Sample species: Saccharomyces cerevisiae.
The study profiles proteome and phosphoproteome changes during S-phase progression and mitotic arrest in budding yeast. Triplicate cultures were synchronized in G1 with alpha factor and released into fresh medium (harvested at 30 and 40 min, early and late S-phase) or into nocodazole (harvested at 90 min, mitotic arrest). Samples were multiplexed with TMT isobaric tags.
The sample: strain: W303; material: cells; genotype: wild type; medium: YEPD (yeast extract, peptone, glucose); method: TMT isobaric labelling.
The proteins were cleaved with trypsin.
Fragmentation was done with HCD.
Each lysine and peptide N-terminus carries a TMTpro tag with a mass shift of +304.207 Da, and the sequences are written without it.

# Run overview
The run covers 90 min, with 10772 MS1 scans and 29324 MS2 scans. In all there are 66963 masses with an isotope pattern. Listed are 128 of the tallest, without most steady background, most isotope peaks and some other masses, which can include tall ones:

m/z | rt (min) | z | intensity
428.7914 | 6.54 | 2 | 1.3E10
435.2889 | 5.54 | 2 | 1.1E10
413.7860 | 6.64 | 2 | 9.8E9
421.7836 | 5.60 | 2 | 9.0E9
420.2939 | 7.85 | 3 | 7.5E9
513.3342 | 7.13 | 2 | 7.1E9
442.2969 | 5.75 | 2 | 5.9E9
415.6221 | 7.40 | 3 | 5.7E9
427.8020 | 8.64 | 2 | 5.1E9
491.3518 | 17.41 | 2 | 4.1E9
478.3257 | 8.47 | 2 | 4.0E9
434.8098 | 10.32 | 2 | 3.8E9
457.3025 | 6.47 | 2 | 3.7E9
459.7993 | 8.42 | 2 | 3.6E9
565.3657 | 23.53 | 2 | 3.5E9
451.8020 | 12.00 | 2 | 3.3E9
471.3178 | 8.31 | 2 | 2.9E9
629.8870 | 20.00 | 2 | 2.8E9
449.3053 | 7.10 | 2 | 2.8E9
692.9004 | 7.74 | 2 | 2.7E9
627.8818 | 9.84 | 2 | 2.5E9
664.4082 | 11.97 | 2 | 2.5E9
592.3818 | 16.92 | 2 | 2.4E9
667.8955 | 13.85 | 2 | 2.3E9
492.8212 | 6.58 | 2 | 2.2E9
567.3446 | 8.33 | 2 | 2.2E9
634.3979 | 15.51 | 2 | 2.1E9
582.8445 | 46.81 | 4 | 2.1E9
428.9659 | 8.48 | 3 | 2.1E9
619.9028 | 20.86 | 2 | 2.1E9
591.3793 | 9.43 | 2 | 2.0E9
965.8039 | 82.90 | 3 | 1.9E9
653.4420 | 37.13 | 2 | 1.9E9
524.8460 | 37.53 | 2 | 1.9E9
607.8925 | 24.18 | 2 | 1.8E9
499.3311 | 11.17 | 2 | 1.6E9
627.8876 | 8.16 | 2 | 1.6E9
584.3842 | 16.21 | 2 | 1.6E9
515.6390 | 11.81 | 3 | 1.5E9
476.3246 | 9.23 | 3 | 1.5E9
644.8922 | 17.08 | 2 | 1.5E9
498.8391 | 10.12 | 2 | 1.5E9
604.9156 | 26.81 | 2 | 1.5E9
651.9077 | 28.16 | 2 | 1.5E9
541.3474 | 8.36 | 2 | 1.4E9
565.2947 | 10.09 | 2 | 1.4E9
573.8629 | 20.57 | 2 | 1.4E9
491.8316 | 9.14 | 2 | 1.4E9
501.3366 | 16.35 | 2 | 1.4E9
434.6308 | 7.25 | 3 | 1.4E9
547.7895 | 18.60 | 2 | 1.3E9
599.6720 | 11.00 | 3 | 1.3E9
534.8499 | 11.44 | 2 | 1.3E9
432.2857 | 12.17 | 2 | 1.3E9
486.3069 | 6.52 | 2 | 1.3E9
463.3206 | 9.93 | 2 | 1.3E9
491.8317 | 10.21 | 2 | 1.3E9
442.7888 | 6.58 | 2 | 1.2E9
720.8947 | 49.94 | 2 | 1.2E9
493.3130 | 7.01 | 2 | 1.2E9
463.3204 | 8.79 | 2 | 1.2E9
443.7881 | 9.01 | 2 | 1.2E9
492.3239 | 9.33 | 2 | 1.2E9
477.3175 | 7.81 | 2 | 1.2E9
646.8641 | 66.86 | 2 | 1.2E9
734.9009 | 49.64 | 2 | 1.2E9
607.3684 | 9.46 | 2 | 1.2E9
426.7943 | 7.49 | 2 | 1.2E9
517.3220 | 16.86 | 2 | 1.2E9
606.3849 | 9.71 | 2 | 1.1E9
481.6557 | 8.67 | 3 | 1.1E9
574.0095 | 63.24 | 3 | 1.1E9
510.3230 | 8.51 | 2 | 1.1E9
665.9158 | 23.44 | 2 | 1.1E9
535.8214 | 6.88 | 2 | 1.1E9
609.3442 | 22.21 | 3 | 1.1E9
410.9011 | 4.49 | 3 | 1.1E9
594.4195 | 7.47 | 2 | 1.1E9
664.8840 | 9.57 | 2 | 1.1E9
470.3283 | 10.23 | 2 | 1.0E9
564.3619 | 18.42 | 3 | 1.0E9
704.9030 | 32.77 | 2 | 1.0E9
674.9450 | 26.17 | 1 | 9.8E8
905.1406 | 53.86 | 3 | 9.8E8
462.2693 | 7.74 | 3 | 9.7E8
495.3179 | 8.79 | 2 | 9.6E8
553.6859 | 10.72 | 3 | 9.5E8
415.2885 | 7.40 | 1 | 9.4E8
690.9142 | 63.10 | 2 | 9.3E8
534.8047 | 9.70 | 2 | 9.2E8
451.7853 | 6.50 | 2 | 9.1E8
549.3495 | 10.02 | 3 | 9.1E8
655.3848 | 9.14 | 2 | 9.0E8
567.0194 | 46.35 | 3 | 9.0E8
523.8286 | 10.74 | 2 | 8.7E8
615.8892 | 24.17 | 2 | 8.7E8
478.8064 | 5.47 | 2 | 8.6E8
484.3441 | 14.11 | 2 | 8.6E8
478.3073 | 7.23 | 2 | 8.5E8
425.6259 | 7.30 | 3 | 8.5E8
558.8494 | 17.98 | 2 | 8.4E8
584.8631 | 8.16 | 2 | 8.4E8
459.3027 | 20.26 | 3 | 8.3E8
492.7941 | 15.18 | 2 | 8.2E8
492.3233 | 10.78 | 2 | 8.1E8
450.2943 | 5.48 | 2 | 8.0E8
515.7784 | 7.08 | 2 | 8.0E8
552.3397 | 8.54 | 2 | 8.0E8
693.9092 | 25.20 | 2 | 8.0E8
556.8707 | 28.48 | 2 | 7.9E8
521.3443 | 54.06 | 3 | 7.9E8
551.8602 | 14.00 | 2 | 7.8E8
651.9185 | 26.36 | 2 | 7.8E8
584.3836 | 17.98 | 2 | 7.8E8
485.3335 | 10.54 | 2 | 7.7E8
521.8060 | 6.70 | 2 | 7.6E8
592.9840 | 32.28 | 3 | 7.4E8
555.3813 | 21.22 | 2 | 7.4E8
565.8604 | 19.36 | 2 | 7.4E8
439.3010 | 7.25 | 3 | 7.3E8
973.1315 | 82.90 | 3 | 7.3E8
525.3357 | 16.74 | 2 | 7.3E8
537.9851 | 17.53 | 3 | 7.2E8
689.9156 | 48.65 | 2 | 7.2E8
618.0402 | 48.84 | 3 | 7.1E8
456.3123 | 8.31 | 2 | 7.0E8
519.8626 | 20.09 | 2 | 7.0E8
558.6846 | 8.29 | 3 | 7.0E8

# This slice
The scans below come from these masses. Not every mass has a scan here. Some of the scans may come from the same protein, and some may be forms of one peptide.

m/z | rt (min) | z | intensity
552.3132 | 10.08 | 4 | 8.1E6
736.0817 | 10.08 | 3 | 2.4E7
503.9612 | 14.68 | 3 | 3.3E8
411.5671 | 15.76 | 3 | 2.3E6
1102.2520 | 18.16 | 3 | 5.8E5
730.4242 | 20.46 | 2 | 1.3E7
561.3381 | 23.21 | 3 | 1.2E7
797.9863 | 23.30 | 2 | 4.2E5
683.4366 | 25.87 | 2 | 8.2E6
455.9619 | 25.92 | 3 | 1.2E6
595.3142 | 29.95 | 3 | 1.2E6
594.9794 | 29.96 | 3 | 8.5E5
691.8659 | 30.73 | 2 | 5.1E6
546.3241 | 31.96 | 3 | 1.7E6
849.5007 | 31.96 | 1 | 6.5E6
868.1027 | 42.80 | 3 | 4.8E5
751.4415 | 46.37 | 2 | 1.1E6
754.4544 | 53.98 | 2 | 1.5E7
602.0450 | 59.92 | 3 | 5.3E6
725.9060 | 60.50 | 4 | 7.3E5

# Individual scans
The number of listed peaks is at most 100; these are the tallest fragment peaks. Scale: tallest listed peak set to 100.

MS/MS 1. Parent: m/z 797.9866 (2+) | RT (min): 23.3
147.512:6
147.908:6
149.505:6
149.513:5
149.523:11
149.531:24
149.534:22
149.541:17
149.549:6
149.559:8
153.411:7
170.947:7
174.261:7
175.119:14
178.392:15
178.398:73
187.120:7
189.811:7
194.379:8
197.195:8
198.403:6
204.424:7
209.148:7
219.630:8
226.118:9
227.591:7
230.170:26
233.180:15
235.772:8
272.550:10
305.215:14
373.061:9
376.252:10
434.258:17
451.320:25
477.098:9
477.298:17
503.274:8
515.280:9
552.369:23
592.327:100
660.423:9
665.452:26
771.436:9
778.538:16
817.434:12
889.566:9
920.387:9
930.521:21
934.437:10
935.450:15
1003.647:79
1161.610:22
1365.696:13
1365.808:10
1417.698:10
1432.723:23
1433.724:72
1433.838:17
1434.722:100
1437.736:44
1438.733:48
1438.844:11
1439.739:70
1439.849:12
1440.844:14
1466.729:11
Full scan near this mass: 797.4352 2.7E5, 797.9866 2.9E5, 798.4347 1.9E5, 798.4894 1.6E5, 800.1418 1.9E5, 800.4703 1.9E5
Sequences that fit:
#1 ATDPQILTK (confident)
Protein: Protein HLR1 (HLR1, Q04429)
Assignments:
* 305.215 = whole tag
* 376.252 = b(1)
* 451.320 = y(1)
* 477.298 = b(2)
* 552.369 = y(2)
* 592.327 = b(3)
* 665.452 = y(3)
* 778.538 = y(4)
* 817.434 = b(5)
* 889.566 = y(5)-NH3
* 930.521 = b(6)
* 1003.647 = y(6)

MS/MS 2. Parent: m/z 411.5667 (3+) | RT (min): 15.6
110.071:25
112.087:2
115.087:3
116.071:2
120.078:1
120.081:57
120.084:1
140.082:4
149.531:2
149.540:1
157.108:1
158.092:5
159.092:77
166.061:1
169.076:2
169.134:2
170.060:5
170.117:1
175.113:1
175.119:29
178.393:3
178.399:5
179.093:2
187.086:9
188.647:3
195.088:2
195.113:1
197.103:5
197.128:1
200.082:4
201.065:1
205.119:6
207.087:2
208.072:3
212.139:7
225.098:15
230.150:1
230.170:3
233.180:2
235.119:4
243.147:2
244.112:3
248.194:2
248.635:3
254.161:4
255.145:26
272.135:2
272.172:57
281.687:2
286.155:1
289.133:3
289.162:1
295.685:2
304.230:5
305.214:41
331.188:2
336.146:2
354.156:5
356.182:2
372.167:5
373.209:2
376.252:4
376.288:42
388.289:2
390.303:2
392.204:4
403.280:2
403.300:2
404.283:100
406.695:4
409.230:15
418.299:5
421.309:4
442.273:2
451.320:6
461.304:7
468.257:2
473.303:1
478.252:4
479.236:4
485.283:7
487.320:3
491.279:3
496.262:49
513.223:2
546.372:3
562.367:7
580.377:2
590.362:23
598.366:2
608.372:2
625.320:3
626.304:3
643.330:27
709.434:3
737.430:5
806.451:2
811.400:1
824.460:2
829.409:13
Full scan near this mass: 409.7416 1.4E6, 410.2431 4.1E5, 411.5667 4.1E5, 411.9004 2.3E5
Sequences that fit:
#1 VWFSHPR (confident)
Protein: Small ribosomal subunit protein uS14B (RPS29B, P41058) (or a close relative)
Assignments:
* 110.071 = imm H
* 112.087 = imm R-NH3
* 120.081 = imm F
* 157.108 = y(1)-H2O
* 158.092 = y(1)-NH3
* 159.092 = imm W
* 175.119 = y(1)
* 197.103 = internal-SH-CO
* 205.119 = y(3)(2+)
* 207.087 = internal-SH-H2O
* 225.098 = internal-SH
* 235.119 = internal-HP
* 248.635 = y(4)(2+)
* 254.161 = y(2)-H2O
* 255.145 = y(2)-NH3
* 272.172 = y(2)
* 305.214 = whole tag
* 354.156 = internal-FSH-H2O
* 372.167 = internal-FSH
* 376.288 = a(1)
* 392.204 = y(3)-NH3
* 404.283 = b(1)
* 406.695 = y(6)-NH3(2+)
* 409.230 = y(3)
* 478.252 = y(4)-H2O
* 479.236 = y(4)-NH3
* 496.262 = y(4)
* 562.367 = a(2)
* 590.362 = b(2)
* 625.320 = y(5)-H2O
* 626.304 = y(5)-NH3
* 643.330 = y(5)
* 709.434 = a(3)
* 737.430 = b(3)
* 806.451 = b(4)-H2O
* 811.400 = y(6)-H2O
* 824.460 = b(4)
* 829.409 = y(6)

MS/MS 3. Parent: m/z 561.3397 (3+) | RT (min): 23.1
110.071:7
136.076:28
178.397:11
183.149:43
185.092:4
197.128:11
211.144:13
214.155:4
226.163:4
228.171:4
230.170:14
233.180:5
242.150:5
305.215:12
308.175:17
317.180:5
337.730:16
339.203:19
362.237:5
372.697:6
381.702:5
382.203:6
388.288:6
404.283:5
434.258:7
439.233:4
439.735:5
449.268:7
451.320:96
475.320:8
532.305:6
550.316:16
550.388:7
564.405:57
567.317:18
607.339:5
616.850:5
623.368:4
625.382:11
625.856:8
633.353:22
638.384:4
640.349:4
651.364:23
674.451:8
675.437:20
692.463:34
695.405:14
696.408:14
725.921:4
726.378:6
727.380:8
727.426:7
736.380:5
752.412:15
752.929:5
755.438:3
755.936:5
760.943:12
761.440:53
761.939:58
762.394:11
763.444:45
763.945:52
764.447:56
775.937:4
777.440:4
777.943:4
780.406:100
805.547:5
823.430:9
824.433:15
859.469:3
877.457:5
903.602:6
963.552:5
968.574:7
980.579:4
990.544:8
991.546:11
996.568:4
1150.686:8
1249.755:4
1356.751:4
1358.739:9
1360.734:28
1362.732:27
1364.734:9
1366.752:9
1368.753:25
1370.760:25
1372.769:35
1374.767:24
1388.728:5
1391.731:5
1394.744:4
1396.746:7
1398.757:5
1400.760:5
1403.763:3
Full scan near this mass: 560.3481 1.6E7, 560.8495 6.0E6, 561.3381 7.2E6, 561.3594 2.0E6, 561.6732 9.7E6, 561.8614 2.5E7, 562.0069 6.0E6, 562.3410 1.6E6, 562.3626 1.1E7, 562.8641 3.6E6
Sequences that fit:
#1 GSTTEPIQLK (confident)
Protein: Transposon Ty1-BL Gag-Pol polyprotein (TY1B-BL, Q12490) (or a close relative)
Assignments:
* 226.163 = y(1)(2+)
* 305.215 = whole tag
* 339.203 = internal-PIQ
* 362.237 = b(1)
* 449.268 = b(2)
* 451.320 = y(1)
* 532.305 = b(3)-H2O
* 550.316 = b(3)
* 564.405 = y(2)
* 623.368 = a(4)
* 633.353 = b(4)-H2O
* 651.364 = b(4)
* 674.451 = y(3)-H2O
* 675.437 = y(3)-NH3
* 692.463 = y(3)
* 752.412 = a(5)
* 762.394 = b(5)-H2O
* 780.406 = b(5)
* 805.547 = y(4)
* 877.457 = b(6)
* 990.544 = b(7)

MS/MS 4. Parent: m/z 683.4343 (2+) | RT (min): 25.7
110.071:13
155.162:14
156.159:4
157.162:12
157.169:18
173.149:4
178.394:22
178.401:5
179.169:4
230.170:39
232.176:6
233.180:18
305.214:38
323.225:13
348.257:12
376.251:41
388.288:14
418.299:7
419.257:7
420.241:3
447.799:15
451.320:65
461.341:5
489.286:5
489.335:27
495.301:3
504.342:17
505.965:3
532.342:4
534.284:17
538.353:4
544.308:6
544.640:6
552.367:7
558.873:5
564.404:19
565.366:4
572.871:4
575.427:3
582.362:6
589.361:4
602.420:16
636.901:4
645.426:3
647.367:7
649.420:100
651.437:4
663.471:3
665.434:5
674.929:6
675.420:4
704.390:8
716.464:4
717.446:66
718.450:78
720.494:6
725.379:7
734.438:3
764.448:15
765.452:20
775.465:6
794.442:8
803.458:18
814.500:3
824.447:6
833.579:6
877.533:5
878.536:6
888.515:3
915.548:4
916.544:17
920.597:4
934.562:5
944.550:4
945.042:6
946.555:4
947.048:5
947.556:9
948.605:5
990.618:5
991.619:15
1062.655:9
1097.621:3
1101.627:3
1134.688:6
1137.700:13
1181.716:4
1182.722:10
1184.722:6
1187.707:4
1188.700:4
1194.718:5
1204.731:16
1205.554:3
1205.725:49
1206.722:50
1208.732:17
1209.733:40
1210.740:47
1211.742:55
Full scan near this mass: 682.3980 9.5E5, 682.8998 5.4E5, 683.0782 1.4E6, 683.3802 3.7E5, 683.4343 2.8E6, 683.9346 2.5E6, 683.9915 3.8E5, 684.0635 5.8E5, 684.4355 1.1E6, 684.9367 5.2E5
Sequences that fit:
#1 ALLDPTK (confident)
Protein: Nucleolar protein 13 (NOP13, P53883)
Assignments:
* 305.214 = whole tag
* 348.257 = a(1)
* 376.251 = b(1)
* 451.320 = y(1)
* 461.341 = a(2)
* 489.335 = b(2)
* 552.367 = y(2)
* 602.420 = b(3)
* 649.420 = y(3)
* 717.446 = b(4)
* 764.448 = y(4)
* 814.500 = b(5)
* 877.533 = y(5)
* 915.548 = b(6)
* 990.618 = y(6)

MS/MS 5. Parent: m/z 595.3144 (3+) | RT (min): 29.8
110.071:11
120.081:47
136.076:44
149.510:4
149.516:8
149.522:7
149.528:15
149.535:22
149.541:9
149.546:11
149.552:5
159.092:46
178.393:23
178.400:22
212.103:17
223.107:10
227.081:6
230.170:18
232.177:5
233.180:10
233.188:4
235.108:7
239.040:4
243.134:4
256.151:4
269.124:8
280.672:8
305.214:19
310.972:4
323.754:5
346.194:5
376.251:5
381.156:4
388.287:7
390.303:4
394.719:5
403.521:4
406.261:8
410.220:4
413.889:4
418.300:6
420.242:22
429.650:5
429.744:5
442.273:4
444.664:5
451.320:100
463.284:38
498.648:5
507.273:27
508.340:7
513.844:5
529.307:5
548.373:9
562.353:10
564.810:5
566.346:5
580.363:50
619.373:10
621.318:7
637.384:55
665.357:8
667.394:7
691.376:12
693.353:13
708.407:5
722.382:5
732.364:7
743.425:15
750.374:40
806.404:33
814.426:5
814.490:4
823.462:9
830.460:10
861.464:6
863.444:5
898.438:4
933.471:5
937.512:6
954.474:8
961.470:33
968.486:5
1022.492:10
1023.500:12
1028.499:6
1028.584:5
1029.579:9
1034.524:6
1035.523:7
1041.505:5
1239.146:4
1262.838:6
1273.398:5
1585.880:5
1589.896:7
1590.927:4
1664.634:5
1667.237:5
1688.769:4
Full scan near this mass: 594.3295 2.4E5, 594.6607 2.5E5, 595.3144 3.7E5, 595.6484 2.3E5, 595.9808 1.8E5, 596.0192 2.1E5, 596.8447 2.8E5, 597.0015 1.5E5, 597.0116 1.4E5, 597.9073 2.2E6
Sequences that fit:
#1 TGPMDFSYEK picked at isotope +1 (confident)
Protein: Protein AST1 (AST1, P35183)
Assignments:
* 120.081 = imm F
* 136.076 = imm Y
* 305.214 = whole tag
* 406.261 = b(1)
* 451.320 = y(1)
* 463.284 = b(2)
* 562.353 = y(2)-H2O
* 580.363 = y(2)
* 691.376 = b(4)
* 743.425 = y(3)
* 806.404 = b(5)
* 830.460 = y(4)
* 1022.492 = b(7)-H2O
* 1023.500 = b(7)-H2O M+1

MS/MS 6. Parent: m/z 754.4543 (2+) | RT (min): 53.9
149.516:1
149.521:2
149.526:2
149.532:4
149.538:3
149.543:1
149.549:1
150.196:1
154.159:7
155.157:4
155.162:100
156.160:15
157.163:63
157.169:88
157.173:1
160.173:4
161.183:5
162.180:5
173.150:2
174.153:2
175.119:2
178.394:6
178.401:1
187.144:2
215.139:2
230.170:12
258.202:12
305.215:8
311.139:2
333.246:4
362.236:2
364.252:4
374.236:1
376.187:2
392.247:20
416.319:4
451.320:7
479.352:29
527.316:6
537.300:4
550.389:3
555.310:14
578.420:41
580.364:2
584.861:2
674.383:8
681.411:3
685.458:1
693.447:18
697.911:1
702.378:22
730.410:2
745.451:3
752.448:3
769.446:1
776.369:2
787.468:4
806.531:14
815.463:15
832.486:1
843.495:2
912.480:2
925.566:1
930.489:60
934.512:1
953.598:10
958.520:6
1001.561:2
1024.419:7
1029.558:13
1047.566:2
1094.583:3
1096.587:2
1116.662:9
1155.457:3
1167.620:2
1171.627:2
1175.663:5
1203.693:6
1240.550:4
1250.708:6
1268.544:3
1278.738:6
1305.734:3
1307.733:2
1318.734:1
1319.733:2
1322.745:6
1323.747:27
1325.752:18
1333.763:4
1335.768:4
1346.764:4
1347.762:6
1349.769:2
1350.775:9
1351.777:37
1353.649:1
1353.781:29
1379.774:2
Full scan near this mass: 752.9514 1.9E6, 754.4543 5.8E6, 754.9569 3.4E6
Sequences that fit:
#1 SYFILEK (tentative)
#2 SYIFLEK (doubtful)
Assignments (best match):
* 305.215 = whole tag
* 364.252 = a(1)
* 392.247 = b(1)
* 451.320 = y(1)
* 527.316 = a(2)
* 537.300 = b(2)-H2O
* 555.310 = b(2)
* 580.364 = y(2)
* 674.383 = a(3)
* 693.447 = y(3)
* 702.378 = b(3)
* 745.451 = p-H2O(2+)
* 787.468 = a(4)
* 806.531 = y(4)
* 815.463 = b(4)
* 953.598 = y(5)
* 1116.662 = y(6)

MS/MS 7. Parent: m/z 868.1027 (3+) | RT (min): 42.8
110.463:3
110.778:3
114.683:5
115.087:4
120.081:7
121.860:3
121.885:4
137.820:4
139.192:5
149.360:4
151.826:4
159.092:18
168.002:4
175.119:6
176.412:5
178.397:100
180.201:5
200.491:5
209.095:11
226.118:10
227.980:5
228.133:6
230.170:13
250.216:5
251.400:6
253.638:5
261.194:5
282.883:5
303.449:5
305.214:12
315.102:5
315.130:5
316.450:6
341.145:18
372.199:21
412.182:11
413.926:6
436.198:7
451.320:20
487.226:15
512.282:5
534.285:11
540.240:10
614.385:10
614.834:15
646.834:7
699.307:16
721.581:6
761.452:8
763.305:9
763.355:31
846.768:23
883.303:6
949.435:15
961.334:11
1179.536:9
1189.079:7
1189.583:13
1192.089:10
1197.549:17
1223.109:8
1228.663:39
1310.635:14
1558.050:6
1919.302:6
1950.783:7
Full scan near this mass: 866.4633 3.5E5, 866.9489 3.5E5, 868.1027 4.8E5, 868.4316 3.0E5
Sequences that fit:
#1 NDNDWFTLPKPDDNM(ox)R (leaning)
Protein: rRNA-processing protein FCF2 (FCF2, Q12035), if the peptide is right
Assignments:
* 120.081 = imm F
* 159.092 = imm W
* 175.119 = y(1)
* 305.214 = whole tag
* 372.199 = y(3)-CH4SO
* 436.198 = y(3)
* 487.226 = y(4)-CH4SO
* 534.285 = b(2)
* 614.834 = y(8)-CH4SO(2+)
* 646.834 = y(8)(2+)
* 699.307 = y(6)-CH4SO
* 763.305 = y(6)
* 763.355 = b(4)
* 846.768 = p-CH4SO(3+)
* 949.435 = b(5)
* 1179.536 = b(7)-H2O
* 1197.549 = b(7)
* 1228.663 = y(8)-CH4SO
* 1310.635 = b(8)

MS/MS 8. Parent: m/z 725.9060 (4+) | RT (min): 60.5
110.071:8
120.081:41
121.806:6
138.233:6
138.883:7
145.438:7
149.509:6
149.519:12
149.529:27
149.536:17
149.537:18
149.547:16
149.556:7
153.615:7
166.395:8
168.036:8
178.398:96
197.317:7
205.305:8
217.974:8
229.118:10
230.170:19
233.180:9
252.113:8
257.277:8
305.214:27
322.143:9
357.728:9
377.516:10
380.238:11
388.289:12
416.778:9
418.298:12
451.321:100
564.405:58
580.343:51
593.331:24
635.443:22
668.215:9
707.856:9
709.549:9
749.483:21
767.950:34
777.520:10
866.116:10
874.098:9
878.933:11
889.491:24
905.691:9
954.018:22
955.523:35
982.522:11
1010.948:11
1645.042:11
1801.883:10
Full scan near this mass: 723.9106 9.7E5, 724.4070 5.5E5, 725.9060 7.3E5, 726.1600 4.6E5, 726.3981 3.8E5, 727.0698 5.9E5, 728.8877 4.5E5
Sequences that fit:
#1 GFAFIDFKNEEGSTNALK (confident)
Protein: Nucleolar protein 13 (NOP13, P53883)
Assignments:
* 120.081 = imm F
* 229.118 = internal-ID
* 305.214 = whole tag
* 451.321 = y(1)
* 564.405 = y(2)
* 580.343 = b(3)
* 635.443 = y(3)
* 749.483 = y(4)
* 767.950 = b(8)(2+)
* 889.491 = b(10)(2+)
* 954.018 = b(11)(2+)
* 955.523 = b(6)
* 982.522 = b(12)(2+)

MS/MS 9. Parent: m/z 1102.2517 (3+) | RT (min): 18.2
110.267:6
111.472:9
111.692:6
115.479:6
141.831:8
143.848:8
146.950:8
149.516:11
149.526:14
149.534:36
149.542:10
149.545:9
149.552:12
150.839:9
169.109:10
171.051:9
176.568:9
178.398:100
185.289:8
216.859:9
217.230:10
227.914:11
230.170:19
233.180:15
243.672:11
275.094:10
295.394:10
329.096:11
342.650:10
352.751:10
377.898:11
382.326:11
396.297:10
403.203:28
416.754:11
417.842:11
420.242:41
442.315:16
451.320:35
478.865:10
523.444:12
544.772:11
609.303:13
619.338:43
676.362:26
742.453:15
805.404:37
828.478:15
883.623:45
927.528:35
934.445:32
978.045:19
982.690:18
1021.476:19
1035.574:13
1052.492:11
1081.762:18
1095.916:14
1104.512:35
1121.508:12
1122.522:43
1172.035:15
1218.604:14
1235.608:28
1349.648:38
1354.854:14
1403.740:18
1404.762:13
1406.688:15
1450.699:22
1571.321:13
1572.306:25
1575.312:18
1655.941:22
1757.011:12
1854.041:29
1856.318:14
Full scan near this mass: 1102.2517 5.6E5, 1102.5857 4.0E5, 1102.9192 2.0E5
Sequences that fit:
#1 DAQGEESTINTPTGDESGEVVKK picked at isotope +1 (confident)
Protein: Nucleolar protein 13 (NOP13, P53883)
Assignments:
* 420.242 = b(1)
* 442.315 = y(2)(2+)
* 451.320 = y(1)
* 619.338 = b(3)
* 676.362 = b(4)
* 742.453 = y(8)(2+)
* 805.404 = b(5)
* 828.478 = y(10)(2+)
* 883.623 = y(2)
* 927.528 = y(12)(2+)
* 934.445 = b(6)
* 978.045 = y(13)(2+)
* 982.690 = y(3)
* 1021.476 = b(7)
* 1081.762 = y(4)
* 1095.916 = p-H2O(3+)
* 1104.512 = b(8)-H2O
* 1122.522 = b(8)
* 1235.608 = b(9)
* 1349.648 = b(10)
* 1354.854 = y(7)
* 1450.699 = b(11)
* 1655.941 = y(10)
* 1854.041 = y(12)

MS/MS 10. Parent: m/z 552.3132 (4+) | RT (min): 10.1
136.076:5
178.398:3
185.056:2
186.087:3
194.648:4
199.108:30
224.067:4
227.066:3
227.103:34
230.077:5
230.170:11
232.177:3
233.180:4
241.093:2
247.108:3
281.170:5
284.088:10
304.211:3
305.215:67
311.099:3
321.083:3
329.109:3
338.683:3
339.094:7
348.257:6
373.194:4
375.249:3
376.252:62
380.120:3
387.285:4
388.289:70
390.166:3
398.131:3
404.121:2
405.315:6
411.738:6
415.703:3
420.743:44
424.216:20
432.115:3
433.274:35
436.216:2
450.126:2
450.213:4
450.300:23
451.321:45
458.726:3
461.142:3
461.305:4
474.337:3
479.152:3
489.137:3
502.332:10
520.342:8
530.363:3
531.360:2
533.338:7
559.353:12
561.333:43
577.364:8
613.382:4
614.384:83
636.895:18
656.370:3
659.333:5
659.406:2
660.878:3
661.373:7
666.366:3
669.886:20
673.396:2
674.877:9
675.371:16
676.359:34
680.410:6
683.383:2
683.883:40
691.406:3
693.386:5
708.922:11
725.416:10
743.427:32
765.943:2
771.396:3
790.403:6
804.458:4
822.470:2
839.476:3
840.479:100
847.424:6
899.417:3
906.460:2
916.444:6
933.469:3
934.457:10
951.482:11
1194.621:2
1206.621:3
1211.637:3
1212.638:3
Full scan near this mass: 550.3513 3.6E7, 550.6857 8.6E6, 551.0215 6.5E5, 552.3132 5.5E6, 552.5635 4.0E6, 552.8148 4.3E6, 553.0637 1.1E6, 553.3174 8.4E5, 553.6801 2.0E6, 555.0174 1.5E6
Sequences that fit:
#1 AGQDNGSKPEYK (confident)
Protein: Nucleolar protein 13 (NOP13, P53883)
Assignments:
* 136.076 = imm Y
* 186.087 = internal-GQ
* 199.108 = internal-PE-CO
* 227.103 = internal-PE
* 230.077 = internal-DN
* 305.215 = whole tag
* 348.257 = a(1)
* 376.252 = b(1)
* 390.166 = internal-PEY
* 411.738 = y(4)-H2O(2+)
* 420.743 = y(4)(2+)
* 433.274 = b(2)
* 451.321 = y(1)
* 502.332 = internal-SK-H2O
* 520.342 = internal-SK
* 530.363 = internal-KP
* 533.338 = a(3)
* 559.353 = internal-GSK-H2O
* 561.333 = b(3)
* 577.364 = internal-GSK
* 614.384 = y(2)
* 636.895 = y(5)(2+)
* 659.333 = b(4)-NH3
* 659.406 = internal-KPE
* 674.877 = b(8)-H2O(2+)
* 675.371 = b(8)-NH3(2+)
* 676.359 = b(4)
* 680.410 = y(6)(2+)
* 683.883 = b(8)(2+)
* 691.406 = internal-NGSK
* 708.922 = y(7)(2+)
* 725.416 = y(3)-H2O
* 743.427 = y(3)
* 765.943 = y(8)(2+)
* 790.403 = b(5)
* 822.470 = y(4)-H2O
* 840.479 = y(4)
* 847.424 = b(6)
* 906.460 = a(7)
* 916.444 = b(7)-H2O
* 934.457 = b(7)

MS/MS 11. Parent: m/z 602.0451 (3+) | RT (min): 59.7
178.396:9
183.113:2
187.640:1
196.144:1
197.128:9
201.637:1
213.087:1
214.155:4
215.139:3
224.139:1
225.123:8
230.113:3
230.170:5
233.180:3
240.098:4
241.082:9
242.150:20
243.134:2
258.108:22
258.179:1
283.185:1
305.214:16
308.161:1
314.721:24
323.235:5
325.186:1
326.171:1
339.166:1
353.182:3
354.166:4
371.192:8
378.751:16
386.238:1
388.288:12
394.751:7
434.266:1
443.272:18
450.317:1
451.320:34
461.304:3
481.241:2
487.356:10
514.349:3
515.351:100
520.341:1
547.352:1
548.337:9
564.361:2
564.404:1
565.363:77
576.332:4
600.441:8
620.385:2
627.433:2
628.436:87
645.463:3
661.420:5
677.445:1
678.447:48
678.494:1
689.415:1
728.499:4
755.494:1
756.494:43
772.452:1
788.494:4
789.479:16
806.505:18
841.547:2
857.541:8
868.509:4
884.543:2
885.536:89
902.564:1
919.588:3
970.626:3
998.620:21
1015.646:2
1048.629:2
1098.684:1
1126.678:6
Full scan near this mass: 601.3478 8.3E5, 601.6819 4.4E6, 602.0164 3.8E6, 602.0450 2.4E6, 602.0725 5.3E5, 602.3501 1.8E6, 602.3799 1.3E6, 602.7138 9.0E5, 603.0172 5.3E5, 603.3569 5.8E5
Sequences that fit:
#1 PLLQELQLNK (fairly confident)
Assignments:
* 214.155 = internal-LQ-CO
* 215.139 = internal-EL-CO
* 225.123 = internal-EL-H2O
* 230.113 = internal-QE-CO
* 240.098 = internal-QE-H2O
* 242.150 = internal-LQ
* 243.134 = internal-EL
* 258.108 = internal-QE
* 283.185 = y(2)(2+)
* 305.214 = whole tag
* 353.182 = internal-LQE-H2O
* 371.192 = internal-LQE
* 451.320 = y(1)
* 487.356 = a(2)
* 515.351 = b(2)
* 547.352 = y(2)-H2O
* 548.337 = y(2)-NH3
* 565.363 = y(2)
* 600.441 = a(3)
* 628.436 = b(3)
* 661.420 = y(3)-NH3
* 678.447 = y(3)
* 728.499 = a(4)
* 756.494 = b(4)
* 788.494 = y(4)-H2O
* 789.479 = y(4)-NH3
* 806.505 = y(4)
* 857.541 = a(5)
* 868.509 = b(5)-NH3
* 885.536 = b(5)
* 902.564 = y(5)-NH3
* 919.588 = y(5)
* 970.626 = a(6)
* 998.620 = b(6)
* 1048.629 = y(6)
* 1098.684 = a(7)
* 1126.678 = b(7)

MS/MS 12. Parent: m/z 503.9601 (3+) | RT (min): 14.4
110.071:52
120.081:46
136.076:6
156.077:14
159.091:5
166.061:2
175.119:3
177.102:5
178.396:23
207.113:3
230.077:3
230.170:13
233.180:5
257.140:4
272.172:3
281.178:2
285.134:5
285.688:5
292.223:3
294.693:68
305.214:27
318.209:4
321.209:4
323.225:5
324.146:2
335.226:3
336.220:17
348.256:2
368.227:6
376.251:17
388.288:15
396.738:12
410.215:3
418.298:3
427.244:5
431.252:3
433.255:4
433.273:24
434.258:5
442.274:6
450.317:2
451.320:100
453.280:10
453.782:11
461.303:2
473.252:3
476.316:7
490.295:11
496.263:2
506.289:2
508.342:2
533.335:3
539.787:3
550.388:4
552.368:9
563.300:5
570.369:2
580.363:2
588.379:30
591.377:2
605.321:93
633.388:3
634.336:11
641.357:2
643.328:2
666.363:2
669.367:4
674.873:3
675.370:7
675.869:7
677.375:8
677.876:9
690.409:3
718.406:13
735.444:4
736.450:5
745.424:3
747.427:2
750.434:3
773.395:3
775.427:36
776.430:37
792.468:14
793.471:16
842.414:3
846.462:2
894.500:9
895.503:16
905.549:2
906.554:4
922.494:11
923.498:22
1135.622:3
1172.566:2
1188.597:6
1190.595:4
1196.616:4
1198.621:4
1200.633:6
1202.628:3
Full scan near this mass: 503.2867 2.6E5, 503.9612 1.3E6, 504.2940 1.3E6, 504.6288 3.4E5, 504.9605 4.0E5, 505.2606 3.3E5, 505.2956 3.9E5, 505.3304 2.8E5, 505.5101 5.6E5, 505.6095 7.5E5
Sequences that fit:
#1 ANDIGFHK (confident)
Protein: Small ribosomal subunit protein uS14B (RPS29B, P41058)
Assignments:
* 110.071 = imm H
* 120.081 = imm F
* 230.077 = internal-ND
* 257.140 = internal-FH-CO
* 285.134 = internal-FH
* 294.693 = y(2)(2+)
* 305.214 = whole tag
* 348.256 = a(1)
* 368.227 = y(3)(2+)
* 376.251 = b(1)
* 396.738 = y(4)(2+)
* 451.320 = y(1)
* 453.280 = y(5)(2+)
* 453.782 = y(5)(2+) M+1
* 490.295 = b(2)
* 570.369 = y(2)-H2O
* 588.379 = y(2)
* 605.321 = b(3)
* 690.409 = a(4)
* 718.406 = b(4)
* 735.444 = y(3)
* 747.427 = a(5)
* 775.427 = b(5)
* 792.468 = y(4)
* 894.500 = a(6)
* 905.549 = y(5)
* 922.494 = b(6)

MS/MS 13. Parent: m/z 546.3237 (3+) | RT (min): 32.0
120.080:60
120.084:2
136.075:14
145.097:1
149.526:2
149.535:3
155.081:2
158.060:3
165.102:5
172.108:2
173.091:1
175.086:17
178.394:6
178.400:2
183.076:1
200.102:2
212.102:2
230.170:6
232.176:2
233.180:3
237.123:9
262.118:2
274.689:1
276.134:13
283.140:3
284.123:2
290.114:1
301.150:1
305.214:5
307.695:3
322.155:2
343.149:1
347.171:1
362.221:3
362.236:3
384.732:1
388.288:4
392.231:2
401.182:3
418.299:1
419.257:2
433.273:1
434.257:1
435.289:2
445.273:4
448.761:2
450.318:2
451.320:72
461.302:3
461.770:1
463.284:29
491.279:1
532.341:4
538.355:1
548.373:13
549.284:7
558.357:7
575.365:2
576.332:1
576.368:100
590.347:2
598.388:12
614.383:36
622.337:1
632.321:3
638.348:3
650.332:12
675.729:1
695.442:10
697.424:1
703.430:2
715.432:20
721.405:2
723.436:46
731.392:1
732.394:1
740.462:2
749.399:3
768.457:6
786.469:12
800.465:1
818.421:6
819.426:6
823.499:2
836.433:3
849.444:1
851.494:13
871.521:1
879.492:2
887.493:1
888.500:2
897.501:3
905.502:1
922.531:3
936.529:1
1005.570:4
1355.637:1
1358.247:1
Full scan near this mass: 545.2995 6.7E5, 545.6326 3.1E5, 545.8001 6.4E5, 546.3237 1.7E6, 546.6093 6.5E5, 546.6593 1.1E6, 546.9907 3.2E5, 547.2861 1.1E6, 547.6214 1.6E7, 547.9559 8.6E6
Sequences that fit:
#1 GTLFQATYK (confident)
Protein: Protein ERP1 (ERP1, Q05359)
Assignments:
* 120.080 = imm F
* 136.075 = imm Y
* 145.097 = internal-AT-CO
* 155.081 = internal-AT-H2O
* 172.108 = internal-QA-CO
* 173.091 = internal-AT
* 200.102 = internal-QA
* 276.134 = internal-FQ
* 283.140 = internal-QAT-H2O
* 301.150 = internal-QAT
* 305.214 = whole tag
* 307.695 = y(2)(2+)
* 347.171 = internal-FQA
* 362.236 = b(1)
* 384.732 = y(4)-H2O(2+)
* 392.231 = y(7)(3+)
* 435.289 = a(2)
* 445.273 = b(2)-H2O
* 448.761 = y(5)-H2O(2+)
* 451.320 = y(1)
* 463.284 = b(2)
* 548.373 = a(3)
* 558.357 = b(3)-H2O
* 576.368 = b(3)
* 614.383 = y(2)
* 695.442 = a(4)
* 697.424 = y(3)-H2O
* 715.432 = y(3)
* 723.436 = b(4)
* 768.457 = y(4)-H2O
* 786.469 = y(4)
* 823.499 = a(5)
* 851.494 = b(5)
* 897.501 = y(5)-NH3
* 905.502 = b(6)-NH3
* 922.531 = b(6)
* 1005.570 = b(7)-H2O

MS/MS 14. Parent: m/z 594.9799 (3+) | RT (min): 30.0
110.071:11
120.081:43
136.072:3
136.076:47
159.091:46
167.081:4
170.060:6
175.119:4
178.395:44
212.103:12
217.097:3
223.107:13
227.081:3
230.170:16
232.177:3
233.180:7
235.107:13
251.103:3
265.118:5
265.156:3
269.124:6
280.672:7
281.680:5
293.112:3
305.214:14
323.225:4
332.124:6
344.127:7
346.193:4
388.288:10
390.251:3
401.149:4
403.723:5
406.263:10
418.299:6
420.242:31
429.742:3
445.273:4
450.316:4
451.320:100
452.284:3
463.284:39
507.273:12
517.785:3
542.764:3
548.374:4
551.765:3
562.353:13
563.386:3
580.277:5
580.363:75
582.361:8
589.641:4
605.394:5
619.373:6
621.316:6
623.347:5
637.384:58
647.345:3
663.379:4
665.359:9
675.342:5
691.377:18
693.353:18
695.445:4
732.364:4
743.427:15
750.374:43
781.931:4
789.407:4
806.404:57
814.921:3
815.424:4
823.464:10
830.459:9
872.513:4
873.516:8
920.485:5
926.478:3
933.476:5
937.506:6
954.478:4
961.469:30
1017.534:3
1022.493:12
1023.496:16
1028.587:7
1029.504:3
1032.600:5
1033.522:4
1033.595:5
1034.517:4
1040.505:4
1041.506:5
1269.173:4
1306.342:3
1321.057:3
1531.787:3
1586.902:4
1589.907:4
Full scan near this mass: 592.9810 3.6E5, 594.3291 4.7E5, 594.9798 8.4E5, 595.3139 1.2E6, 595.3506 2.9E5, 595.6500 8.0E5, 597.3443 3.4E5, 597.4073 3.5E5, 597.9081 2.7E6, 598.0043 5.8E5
Sequences that fit:
#1 TGPMDFSYEK (confident)
Protein: Protein AST1 (AST1, P35183)
Assignments:
* 120.081 = imm F
* 136.076 = imm Y
* 281.680 = y(2)-H2O(2+)
* 305.214 = whole tag
* 344.127 = internal-PMD
* 401.149 = internal-GPMD
* 406.263 = b(1)
* 445.273 = b(2)-H2O
* 451.320 = y(1)
* 463.284 = b(2)
* 562.353 = y(2)-H2O
* 580.363 = y(2)
* 663.379 = a(4)
* 691.377 = b(4)
* 743.427 = y(3)
* 806.404 = b(5)
* 830.459 = y(4)
* 1022.493 = b(7)-H2O
* 1023.496 = b(7)-H2O M+1
* 1040.505 = b(7)

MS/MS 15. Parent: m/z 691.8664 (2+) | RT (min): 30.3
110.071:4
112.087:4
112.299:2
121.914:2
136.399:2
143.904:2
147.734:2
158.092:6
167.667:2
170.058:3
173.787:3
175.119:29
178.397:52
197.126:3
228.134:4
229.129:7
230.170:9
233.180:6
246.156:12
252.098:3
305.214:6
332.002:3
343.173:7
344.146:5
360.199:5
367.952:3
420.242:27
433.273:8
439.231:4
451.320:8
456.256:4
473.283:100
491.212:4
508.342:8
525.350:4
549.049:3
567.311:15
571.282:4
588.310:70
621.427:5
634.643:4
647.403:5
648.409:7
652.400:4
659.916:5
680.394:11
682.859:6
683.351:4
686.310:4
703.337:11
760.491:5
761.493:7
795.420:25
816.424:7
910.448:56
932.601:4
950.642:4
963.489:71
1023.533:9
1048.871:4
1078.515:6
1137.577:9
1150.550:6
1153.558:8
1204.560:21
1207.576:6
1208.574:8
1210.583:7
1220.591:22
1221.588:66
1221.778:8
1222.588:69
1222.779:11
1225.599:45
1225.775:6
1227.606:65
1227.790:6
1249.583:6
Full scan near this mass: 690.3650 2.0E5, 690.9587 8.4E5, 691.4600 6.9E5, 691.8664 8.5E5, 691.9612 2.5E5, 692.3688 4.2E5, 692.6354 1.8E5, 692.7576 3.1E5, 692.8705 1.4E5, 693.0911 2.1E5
Sequences that fit:
#1 DFIDDLNAR (confident)
Protein: Uncharacterized protein YDR391C (YDR391C, Q04170)
Assignments:
* 112.087 = imm R-NH3
* 158.092 = y(1)-NH3
* 175.119 = y(1)
* 228.134 = internal-LN
* 229.129 = y(2)-NH3
* 246.156 = y(2)
* 305.214 = whole tag
* 343.173 = y(3)-NH3
* 344.146 = internal-IDD
* 360.199 = y(3)
* 420.242 = b(1)
* 456.256 = y(4)-NH3
* 473.283 = y(4)
* 491.212 = internal-FIDD
* 567.311 = b(2)
* 571.282 = y(5)-NH3
* 588.310 = y(5)
* 652.400 = a(3)
* 680.394 = b(3)
* 682.859 = p-H2O(2+)
* 683.351 = p-NH3(2+)
* 686.310 = y(6)-NH3
* 703.337 = y(6)
* 795.420 = b(4)
* 816.424 = y(7)
* 910.448 = b(5)
* 963.489 = y(8)
* 1023.533 = b(6)
* 1137.577 = b(7)

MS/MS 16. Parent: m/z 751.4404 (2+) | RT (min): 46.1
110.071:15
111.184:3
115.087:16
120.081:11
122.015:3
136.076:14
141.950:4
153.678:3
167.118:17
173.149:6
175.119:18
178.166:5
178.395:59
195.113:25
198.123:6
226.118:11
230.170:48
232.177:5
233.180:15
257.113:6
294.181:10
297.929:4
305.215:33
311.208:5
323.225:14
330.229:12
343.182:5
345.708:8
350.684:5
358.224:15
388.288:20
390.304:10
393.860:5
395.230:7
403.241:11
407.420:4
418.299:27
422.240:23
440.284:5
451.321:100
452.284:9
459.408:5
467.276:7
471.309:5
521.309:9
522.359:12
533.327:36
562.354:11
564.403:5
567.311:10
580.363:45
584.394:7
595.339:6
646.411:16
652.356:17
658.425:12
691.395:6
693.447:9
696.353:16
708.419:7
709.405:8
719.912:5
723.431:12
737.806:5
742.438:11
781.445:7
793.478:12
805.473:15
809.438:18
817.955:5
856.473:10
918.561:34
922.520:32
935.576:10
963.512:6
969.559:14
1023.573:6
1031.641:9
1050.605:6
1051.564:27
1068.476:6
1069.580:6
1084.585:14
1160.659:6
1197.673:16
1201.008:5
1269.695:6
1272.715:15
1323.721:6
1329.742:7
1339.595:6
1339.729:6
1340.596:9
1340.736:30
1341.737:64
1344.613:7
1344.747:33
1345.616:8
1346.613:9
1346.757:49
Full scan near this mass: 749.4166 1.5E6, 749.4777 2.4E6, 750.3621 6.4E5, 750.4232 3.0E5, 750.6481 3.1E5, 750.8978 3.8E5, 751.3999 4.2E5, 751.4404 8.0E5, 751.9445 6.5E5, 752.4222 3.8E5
Sequences that fit:
#1 IDLFEEK (confident)
Protein: Guanine nucleotide-binding protein alpha-1 subunit (GPA1, P08539)
Assignments:
* 120.081 = imm F
* 305.215 = whole tag
* 390.304 = a(1)
* 418.299 = b(1)
* 451.321 = y(1)
* 533.327 = b(2)
* 562.354 = y(2)-H2O
* 580.363 = y(2)
* 646.411 = b(3)
* 691.395 = y(3)-H2O
* 709.405 = y(3)
* 742.438 = p-H2O(2+)
* 793.478 = b(4)
* 856.473 = y(4)
* 922.520 = b(5)
* 969.559 = y(5)
* 1023.573 = a(6)
* 1051.564 = b(6)
* 1084.585 = y(6)

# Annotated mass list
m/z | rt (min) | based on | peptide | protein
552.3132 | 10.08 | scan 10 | AGQDNGSKPEYK | NOP13
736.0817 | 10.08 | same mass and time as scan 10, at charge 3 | AGQDNGSKPEYK | NOP13
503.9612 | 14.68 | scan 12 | ANDIGFHK | RPS29B
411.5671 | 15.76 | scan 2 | VWFSHPR | RPS29B (or a close relative)
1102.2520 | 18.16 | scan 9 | DAQGEESTINTPTGDESGEVVKK picked at isotope +1 | NOP13
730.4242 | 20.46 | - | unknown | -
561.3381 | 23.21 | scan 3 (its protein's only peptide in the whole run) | GSTTEPIQLK | TY1B-BL (or a close relative) (rests on one peptide)
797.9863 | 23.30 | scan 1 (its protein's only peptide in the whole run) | ATDPQILTK | HLR1 (rests on one peptide)
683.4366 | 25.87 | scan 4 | ALLDPTK | NOP13
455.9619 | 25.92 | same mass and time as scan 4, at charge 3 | ALLDPTK | NOP13
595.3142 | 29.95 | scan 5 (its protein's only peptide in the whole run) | TGPMDFSYEK picked at isotope +1 | AST1 (rests on one peptide)
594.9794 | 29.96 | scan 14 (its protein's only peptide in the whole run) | TGPMDFSYEK | AST1 (rests on one peptide)
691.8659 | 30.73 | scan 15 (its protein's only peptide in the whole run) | DFIDDLNAR | YDR391C (rests on one peptide)
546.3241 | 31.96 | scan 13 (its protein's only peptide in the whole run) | GTLFQATYK | ERP1 (rests on one peptide)
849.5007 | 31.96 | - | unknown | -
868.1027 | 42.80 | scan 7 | NDNDWFTLPKPDDNM(ox)R (uncertain) | FCF2, if the peptide is right
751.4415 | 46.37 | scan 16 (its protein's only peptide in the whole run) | IDLFEEK | GPA1 (rests on one peptide)
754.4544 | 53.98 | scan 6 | SYFILEK (only a guess) | -
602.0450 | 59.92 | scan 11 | PLLQELQLNK | -
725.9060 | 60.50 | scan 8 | GFAFIDFKNEEGSTNALK | NOP13

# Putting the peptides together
- Scans 2 and 12: 2 peptides of Small ribosomal subunit protein uS14B (RPS29B, P41058). These scans cover residues 6-12 and 47-54 of its 56 residues. 1 of the peptides could also come from a close relative.
- Scans 4, 8, 9 and 10: 4 peptides of Nucleolar protein 13 (NOP13, P53883). These scans cover residues 24-30, 95-117, 281-298 and 349-360 of its 403 residues.